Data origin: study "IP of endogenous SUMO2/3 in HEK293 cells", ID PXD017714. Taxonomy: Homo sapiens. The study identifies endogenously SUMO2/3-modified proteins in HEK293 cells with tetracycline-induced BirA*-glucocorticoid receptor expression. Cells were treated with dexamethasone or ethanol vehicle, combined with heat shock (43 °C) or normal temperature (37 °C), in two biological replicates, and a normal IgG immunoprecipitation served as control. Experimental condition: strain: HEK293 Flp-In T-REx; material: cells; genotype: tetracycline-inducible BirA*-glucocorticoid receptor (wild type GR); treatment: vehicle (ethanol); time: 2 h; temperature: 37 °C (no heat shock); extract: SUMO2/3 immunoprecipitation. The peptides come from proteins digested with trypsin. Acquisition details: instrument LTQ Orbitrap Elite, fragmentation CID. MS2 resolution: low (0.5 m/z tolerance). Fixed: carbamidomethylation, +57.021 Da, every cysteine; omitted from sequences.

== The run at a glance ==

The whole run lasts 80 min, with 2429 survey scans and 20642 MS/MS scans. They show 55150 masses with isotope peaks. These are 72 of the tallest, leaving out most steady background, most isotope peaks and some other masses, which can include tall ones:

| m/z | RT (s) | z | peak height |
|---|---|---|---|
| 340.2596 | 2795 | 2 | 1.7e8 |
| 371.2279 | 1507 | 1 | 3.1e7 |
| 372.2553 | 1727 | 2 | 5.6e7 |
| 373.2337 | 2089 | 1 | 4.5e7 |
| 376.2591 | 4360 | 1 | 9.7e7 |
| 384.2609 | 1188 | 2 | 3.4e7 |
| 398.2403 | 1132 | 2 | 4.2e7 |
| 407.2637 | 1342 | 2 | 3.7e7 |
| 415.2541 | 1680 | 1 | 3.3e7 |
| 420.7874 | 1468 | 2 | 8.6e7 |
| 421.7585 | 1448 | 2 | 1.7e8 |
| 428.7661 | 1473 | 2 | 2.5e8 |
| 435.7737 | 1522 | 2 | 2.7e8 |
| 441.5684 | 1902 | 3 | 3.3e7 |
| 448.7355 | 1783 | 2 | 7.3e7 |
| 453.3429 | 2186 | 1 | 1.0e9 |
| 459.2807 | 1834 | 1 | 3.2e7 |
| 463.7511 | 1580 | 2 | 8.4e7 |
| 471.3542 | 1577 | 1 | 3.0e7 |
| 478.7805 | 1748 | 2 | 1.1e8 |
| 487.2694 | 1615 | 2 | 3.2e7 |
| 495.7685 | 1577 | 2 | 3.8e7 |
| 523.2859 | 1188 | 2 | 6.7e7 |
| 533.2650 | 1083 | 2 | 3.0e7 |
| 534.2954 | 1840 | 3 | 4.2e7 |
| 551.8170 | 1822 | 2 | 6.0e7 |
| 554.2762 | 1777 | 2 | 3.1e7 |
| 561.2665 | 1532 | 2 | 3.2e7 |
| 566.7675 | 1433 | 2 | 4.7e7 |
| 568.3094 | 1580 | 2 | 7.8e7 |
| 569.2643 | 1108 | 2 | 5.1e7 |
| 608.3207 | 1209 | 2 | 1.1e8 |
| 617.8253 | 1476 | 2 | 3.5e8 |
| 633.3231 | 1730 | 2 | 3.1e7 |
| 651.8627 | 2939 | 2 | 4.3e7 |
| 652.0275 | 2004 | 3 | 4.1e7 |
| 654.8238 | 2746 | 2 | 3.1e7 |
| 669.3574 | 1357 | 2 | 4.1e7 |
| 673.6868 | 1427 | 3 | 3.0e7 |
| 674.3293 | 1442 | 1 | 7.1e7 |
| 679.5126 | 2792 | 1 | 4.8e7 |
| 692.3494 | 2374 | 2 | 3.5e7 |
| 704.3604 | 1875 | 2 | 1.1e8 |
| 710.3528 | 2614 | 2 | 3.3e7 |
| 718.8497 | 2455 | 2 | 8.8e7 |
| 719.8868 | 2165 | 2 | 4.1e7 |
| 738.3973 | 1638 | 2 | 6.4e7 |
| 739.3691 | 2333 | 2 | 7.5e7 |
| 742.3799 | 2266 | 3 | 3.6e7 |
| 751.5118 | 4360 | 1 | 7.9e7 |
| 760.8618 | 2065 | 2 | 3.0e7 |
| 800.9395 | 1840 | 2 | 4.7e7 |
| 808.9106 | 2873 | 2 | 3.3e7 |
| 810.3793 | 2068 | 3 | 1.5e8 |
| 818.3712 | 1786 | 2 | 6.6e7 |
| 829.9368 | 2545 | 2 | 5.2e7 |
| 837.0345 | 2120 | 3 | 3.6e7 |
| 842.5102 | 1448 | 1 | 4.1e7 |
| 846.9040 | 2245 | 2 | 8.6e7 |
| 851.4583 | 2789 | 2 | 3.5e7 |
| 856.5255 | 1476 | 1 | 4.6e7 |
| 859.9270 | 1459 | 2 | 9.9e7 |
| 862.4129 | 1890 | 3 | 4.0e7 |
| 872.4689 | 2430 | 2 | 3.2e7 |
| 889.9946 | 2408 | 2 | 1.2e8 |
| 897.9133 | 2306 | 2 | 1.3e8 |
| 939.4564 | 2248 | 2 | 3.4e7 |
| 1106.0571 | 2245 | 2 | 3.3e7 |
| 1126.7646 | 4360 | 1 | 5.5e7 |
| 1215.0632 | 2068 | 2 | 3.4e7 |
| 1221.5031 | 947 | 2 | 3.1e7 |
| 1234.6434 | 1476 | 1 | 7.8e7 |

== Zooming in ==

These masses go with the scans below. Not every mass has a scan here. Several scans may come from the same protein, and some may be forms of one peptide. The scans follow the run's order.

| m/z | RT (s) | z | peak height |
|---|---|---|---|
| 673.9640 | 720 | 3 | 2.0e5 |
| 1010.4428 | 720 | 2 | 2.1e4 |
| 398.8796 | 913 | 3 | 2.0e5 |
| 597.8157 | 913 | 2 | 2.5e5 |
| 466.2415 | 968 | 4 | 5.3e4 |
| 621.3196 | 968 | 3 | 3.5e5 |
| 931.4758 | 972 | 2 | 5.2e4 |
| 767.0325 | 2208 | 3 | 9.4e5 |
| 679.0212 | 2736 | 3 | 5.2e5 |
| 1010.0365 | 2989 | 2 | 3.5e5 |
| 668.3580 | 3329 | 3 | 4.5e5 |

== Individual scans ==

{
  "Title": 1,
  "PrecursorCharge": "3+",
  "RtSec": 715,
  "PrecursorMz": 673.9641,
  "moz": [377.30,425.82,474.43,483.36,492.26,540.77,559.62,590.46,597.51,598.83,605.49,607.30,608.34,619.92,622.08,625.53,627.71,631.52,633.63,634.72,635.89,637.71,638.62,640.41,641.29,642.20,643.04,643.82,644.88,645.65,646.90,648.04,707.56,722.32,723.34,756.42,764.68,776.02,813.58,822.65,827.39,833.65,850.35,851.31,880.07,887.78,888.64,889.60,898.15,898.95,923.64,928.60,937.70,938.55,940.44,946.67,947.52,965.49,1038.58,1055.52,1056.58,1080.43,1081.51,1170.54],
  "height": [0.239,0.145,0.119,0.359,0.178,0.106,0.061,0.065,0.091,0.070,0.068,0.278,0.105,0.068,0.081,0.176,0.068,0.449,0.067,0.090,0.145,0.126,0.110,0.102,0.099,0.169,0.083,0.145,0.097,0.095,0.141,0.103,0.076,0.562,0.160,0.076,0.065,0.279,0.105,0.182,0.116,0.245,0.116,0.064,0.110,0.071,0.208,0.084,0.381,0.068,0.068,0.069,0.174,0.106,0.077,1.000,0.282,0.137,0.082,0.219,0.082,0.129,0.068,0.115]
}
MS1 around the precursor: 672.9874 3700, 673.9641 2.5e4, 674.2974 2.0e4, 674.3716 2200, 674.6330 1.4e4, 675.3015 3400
Suggested sequence: KPEDNENLDDKDDDTTR
Assignment confidence: high
From: AT-rich interactive domain-containing protein 4B (ARID4B, Q4LE39)
Fragment matches:
946.67,y16 2+
722.32,y6
631.52,y16 3+
898.15,y15 2+
483.36,y8 2+
776.02,y13 2+
607.30,y5
833.65,y14 2+
377.30,y3
1055.52,b9
822.65,b14 2+
492.26,y4
723.34,y6 iso1
425.82,y7 2+
965.49,y8
1080.43,y9
850.35,y7
827.39,b7
1170.54,b10
540.77,y9 2+
608.34,y5 iso1
813.58,b14-H2O 2+
597.51,y10 2+
1056.58,b9 iso1
940.44,b8
707.56,b12 2+
923.64,b16 2+
1081.51,y9 iso1
851.31,y7 iso1

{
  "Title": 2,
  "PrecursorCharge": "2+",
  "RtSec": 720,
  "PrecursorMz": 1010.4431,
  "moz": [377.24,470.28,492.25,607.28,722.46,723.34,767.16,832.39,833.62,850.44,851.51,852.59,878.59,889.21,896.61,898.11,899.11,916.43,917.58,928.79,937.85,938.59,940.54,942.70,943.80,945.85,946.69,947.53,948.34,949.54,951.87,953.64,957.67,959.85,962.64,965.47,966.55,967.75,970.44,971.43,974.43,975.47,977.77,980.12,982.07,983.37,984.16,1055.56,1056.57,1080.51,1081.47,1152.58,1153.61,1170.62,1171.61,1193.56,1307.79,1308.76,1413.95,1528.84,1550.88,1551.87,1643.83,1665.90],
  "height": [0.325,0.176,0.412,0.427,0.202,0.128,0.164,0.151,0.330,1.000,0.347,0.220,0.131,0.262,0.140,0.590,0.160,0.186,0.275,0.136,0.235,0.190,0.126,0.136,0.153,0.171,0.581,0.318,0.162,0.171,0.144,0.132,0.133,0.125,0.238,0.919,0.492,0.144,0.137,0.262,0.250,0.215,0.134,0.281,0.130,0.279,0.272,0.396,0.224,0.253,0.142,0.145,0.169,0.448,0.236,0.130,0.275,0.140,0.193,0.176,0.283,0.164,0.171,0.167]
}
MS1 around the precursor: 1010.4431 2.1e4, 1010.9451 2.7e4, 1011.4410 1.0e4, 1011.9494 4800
The same neutral mass as scan 1, at another charge and at about the same time. The peaks in common include scan 1's y5, y6, y7, y8, y9, y14 2+, y15 2+ and y16 2+.
Suggested sequence: KPEDNENLDDKDDDTTR
Assignment confidence: high
From: AT-rich interactive domain-containing protein 4B (ARID4B, Q4LE39)
Fragment matches:
850.44,y7
965.47,y8
898.11,y15 2+
946.69,y16 2+
966.55,y8 iso1
1170.62,b10
607.28,y5
492.25,y4
1055.56,b9
851.51,y7 iso1
833.62,y14 2+
377.24,y3
1080.51,y9
1171.61,b10 iso1
1056.57,b9 iso1
722.46,y6
470.28,b4
1643.83,b14
1153.61,b10-NH3
832.39,y7-H2O
1152.58,b10-H2O
1081.47,y9 iso1
1193.56,y10
940.54,b8

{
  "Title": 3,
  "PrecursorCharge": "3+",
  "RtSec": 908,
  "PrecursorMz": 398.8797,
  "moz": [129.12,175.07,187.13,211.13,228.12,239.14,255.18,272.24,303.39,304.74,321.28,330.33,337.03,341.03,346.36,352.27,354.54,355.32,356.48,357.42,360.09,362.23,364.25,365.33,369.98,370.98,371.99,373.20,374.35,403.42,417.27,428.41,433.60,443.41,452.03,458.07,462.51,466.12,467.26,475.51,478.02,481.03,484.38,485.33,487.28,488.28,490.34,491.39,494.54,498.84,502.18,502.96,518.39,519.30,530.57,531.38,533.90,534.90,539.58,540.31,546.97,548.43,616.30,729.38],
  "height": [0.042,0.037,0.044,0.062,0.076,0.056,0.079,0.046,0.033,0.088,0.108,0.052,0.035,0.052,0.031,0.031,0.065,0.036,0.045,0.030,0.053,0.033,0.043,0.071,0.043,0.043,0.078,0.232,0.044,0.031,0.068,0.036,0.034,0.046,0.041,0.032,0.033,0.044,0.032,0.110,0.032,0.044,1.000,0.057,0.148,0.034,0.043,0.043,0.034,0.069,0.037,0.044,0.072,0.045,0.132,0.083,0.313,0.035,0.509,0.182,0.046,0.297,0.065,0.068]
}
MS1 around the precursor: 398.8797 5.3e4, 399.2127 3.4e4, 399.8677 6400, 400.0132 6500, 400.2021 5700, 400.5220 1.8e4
Suggested sequence: VQTHLENPTR
Assignment confidence: high
From: Transcription factor E3 (TFE3, P19532)
Fragment matches:
484.38,y8 2+
548.43,y9 2+
373.20,y3
487.28,y4
475.51,y8-H2O 2+
228.12,b2
729.38,y6
616.30,y5
211.13,b2-NH3
374.35,y3 iso1
175.07,y1
488.28,y4 iso1

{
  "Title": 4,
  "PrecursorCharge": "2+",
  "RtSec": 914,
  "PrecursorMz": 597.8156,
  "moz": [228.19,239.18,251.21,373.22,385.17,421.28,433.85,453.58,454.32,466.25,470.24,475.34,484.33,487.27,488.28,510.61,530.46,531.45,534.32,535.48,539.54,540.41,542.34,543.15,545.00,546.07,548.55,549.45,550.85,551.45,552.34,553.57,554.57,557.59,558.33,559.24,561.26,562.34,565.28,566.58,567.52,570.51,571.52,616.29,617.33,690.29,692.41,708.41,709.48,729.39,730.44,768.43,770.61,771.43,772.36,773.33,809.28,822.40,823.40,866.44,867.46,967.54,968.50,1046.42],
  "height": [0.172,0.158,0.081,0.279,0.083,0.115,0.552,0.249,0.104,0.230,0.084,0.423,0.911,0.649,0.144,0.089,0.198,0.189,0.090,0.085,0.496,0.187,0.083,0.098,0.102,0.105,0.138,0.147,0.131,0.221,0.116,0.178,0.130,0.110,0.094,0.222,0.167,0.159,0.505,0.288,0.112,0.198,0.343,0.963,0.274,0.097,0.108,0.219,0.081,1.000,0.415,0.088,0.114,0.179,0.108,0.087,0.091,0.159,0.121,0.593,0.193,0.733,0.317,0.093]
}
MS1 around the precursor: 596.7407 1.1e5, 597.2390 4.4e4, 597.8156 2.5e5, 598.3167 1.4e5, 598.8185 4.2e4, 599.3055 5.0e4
Same neutral mass as scan 3, in a different charge state and at about the same time. Recurring here: that scan's b2, y3, y4, y5, y6 and y8 2+.
Suggested sequence: VQTHLENPTR
Assignment confidence: high
From: Transcription factor E3 (TFE3, P19532)
Fragment matches:
729.39,y6
616.29,y5
484.33,y8 2+
967.54,y8
487.27,y4
866.44,y7
433.85,y7 2+
730.44,y6 iso1
968.50,y8 iso1
373.22,y3
617.33,y5 iso1
466.25,b4
708.41,b6
867.46,y7 iso1
228.19,b2
561.26,b5-H2O
822.40,b7
488.28,y4 iso1
690.29,b6-H2O
470.24,y4-NH3
709.48,b6 iso1

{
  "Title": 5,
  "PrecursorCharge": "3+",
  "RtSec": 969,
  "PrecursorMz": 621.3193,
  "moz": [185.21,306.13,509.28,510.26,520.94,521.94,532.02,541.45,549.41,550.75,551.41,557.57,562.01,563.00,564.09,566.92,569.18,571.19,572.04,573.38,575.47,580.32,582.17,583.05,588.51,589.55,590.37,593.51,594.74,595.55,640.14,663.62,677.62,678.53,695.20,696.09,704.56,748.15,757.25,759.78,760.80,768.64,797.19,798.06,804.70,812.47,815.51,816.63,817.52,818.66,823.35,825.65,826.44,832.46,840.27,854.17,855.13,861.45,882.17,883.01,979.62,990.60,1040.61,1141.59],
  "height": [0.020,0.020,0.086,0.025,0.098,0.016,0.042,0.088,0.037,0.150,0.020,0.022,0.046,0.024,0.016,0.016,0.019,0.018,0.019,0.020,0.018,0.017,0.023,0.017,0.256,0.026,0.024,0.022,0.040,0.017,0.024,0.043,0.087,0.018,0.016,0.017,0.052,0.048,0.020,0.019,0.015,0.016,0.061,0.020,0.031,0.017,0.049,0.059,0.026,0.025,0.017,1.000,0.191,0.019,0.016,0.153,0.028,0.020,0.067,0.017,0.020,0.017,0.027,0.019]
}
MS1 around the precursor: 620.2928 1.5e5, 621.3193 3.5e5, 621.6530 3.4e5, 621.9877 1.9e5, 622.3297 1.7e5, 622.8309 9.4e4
Suggested sequence: VLGGQERPGPGPAHPGGAAH
Assignment confidence: high
From: AT-rich interactive domain-containing protein 3A (ARID3A, Q99856)
Fragment matches:
825.65,y18 2+
588.51,y19 3+
854.17,b19 2+
550.75,y18 3+
677.62,b14 2+
509.28,y6
882.17,y19 2+
797.19,y17 2+
704.56,y15 2+
562.01,y13 2+
510.26,y6 iso1
640.14,y14 2+
185.21,a2

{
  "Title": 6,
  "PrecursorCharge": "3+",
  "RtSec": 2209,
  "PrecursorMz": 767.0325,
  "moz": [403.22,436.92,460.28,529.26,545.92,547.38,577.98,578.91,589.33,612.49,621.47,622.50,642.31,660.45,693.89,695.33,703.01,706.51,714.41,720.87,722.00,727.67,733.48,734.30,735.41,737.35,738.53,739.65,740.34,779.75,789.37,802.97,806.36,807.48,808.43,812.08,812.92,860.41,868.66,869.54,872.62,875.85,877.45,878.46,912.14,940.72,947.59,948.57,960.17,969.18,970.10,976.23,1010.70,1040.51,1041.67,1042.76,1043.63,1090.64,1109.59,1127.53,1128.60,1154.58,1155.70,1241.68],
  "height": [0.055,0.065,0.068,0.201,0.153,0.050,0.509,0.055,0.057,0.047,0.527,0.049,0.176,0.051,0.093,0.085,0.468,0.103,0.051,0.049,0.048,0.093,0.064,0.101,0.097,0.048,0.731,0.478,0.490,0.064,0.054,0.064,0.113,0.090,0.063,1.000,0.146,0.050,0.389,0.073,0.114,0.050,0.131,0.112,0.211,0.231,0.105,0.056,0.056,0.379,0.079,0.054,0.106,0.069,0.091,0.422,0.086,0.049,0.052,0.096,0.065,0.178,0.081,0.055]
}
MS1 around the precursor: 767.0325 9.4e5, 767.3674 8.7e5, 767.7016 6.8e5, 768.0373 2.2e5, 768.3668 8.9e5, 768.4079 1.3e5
Suggested sequence: QSFGGSLFAYSPGGAHGM[+15.9949]LSSPK
Assignment confidence: high
From: AT-rich interactive domain-containing protein 3A (ARID3A, Q99856)
Fragment matches:
812.08,y16 2+
738.53,y15 2+
621.47,y13 2+
577.98,y12 2+
703.01,y14 2+
1042.76,y21 2+
868.66,y17 2+
969.18,y20 2+
940.72,y19 2+
912.14,y18 2+
529.26,y11 2+
1154.58,y12
877.45,b9-H2O
872.62,y8
806.36,b8-H2O
1127.53,b11-H2O
693.89,y14-H2O 2+
1155.70,y12 iso1
1128.60,b11-H2O iso1
436.92,y8 2+
1241.68,y13
403.22,b4-NH3
714.41,b15 2+

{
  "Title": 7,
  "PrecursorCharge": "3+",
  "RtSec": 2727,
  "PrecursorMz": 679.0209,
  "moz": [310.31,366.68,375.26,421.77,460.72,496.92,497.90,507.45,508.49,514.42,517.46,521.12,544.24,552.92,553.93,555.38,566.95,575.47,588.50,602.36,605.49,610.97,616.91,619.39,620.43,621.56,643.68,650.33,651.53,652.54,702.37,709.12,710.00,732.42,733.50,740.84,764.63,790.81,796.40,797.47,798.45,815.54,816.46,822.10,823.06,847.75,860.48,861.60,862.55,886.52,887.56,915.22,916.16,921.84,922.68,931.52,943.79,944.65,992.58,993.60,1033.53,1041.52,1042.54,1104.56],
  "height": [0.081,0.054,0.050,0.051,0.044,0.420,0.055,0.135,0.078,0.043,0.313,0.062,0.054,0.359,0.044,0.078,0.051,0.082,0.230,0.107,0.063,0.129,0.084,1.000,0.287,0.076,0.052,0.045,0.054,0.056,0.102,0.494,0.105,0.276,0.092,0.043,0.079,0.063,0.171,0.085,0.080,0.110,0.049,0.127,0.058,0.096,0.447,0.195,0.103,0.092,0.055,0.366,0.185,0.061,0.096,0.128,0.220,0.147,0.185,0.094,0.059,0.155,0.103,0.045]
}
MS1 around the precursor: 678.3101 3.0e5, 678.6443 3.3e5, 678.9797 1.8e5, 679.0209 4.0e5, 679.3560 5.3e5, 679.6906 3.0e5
Suggested sequence: ALQQNFLAM[+15.9949]AAQLPM[+15.9949]SIR
Assignment confidence: high
From: AT-rich interactive domain-containing protein 3A (ARID3A, Q99856)
Fragment matches:
619.39,y5
709.12,b13 2+
860.48,y7
552.92,b10 2+
517.46,b9 2+
620.43,y5 iso1
732.42,y6
588.50,b11 2+
861.60,y7 iso1
610.97,y11 2+
931.52,y8
822.10,b15-H2O 2+
815.54,b7
702.37,b6
733.50,y6 iso1
886.52,b8
575.47,y10 2+
310.31,y5 2+
555.38,b5
1033.53,b9
652.54,b12 2+
887.56,b8 iso1
366.68,y6 2+
375.26,y3
816.46,b7 iso1
1104.56,b10
740.84,y13 2+

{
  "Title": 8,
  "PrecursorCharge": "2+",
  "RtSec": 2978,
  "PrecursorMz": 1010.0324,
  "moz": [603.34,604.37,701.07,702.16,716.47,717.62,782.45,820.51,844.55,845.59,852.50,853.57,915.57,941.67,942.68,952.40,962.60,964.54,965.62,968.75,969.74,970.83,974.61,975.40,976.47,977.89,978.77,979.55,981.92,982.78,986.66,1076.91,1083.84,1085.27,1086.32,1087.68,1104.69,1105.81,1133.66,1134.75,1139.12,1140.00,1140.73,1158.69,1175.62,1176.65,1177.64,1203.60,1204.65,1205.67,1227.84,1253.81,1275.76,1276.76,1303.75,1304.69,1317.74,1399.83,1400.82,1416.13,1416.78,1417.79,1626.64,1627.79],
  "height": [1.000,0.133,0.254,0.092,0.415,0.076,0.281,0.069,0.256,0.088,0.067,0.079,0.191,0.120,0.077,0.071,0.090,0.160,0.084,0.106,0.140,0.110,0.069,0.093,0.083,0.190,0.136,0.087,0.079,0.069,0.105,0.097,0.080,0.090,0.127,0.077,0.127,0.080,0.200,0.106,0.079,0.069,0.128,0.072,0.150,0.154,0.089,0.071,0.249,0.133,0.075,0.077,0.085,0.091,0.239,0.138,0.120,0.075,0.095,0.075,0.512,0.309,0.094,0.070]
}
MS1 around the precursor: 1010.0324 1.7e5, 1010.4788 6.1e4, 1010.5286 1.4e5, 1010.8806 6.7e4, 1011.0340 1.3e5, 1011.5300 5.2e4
Compared with scan 7, this peptide measures about 15.99 Da lighter. The peaks in common include that scan's b10. Shifted by that mass: scan 7's y5 to 603.34, y6 to 716.47, y7 to 844.55, y8 to 915.57.
Suggested sequence: ALQQNFLAM[+15.9949]AAQLPMSIR
Assignment confidence: high
From: AT-rich interactive domain-containing protein 3A (ARID3A, Q99856)
Fragment matches:
603.34,y5
1416.78,b13
716.47,y6
1417.79,b13 iso1
844.55,y7
1204.65,y11
1303.75,b12
1133.66,y10
915.57,y8
1175.62,b11
1304.69,b12 iso1
1205.67,y11 iso1
604.37,y5 iso1
1104.69,b10
1317.74,y12
1134.75,y10 iso1
986.66,y9
845.59,y7 iso1
1105.81,b10 iso1
1087.68,b10-NH3
717.62,y6 iso1
1399.83,b13-NH3
1158.69,b11-NH3
974.61,y17 2+

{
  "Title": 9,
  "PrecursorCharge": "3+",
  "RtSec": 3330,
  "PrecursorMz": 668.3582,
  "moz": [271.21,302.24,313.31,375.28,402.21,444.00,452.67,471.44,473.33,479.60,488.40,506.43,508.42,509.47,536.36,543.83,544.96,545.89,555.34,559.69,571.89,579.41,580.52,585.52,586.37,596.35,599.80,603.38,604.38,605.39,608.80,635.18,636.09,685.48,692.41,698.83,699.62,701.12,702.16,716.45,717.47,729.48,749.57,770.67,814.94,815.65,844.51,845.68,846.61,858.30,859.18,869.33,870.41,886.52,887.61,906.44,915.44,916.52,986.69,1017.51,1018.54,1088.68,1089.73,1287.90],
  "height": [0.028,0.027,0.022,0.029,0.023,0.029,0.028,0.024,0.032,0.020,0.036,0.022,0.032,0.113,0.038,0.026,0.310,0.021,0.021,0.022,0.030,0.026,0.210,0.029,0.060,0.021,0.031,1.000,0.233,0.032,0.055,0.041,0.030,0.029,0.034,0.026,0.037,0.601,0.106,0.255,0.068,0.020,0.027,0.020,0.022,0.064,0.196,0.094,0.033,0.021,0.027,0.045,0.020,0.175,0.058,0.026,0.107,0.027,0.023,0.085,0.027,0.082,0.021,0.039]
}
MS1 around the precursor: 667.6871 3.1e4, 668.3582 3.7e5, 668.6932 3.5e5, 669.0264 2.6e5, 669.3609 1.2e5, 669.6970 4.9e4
Compared with scan 8, this peptide measures about 16.00 Da lighter. The peaks in common include scan 8's y5, y6, y7, y8 and y9. Shifted by that mass: scan 8's b10 to 1088.68.
Suggested sequence: ALQQNFLAMAAQLPMSIR
Assignment confidence: high
From: AT-rich interactive domain-containing protein 3A (ARID3A, Q99856)
Fragment matches:
603.38,y5
701.12,b13 2+
544.96,b10 2+
716.45,y6
604.38,y5 iso1
580.52,b11 2+
844.51,y7
886.52,b8
509.47,b9 2+
915.44,y8
845.68,y7 iso1
1017.51,b9
1088.68,b10
717.47,y6 iso1
887.61,b8 iso1
375.28,y3
271.21,y2-NH3
1018.54,b9 iso1
916.52,y8 iso1
749.57,b14 2+
986.69,y9
814.94,b15 2+
313.31,b3
506.43,y4
1089.73,b10 iso1
555.34,b5

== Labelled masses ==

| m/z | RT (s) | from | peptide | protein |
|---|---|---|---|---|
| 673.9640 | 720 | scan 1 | KPEDNENLDDKDDDTTR | ARID4B |
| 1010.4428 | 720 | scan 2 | KPEDNENLDDKDDDTTR | ARID4B |
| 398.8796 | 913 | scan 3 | VQTHLENPTR | TFE3 |
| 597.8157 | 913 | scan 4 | VQTHLENPTR | TFE3 |
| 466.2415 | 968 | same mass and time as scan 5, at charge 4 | VLGGQERPGPGPAHPGGAAH | ARID3A |
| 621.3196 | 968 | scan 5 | VLGGQERPGPGPAHPGGAAH | ARID3A |
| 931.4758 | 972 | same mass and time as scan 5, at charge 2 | VLGGQERPGPGPAHPGGAAH | ARID3A |
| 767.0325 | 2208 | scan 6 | QSFGGSLFAYSPGGAHGM[+15.9949]LSSPK | ARID3A |
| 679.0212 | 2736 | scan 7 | ALQQNFLAM[+15.9949]AAQLPM[+15.9949]SIR | ARID3A |
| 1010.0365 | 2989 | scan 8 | ALQQNFLAM[+15.9949]AAQLPMSIR | ARID3A |
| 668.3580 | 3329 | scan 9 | ALQQNFLAMAAQLPMSIR | ARID3A |

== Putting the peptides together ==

- Scans 5, 6, 7, 8 and 9: 3 peptides of AT-rich interactive domain-containing protein 3A (ARID3A, Q99856). These scans cover residues 191-210, 352-374 and 477-494 of its 593 residues.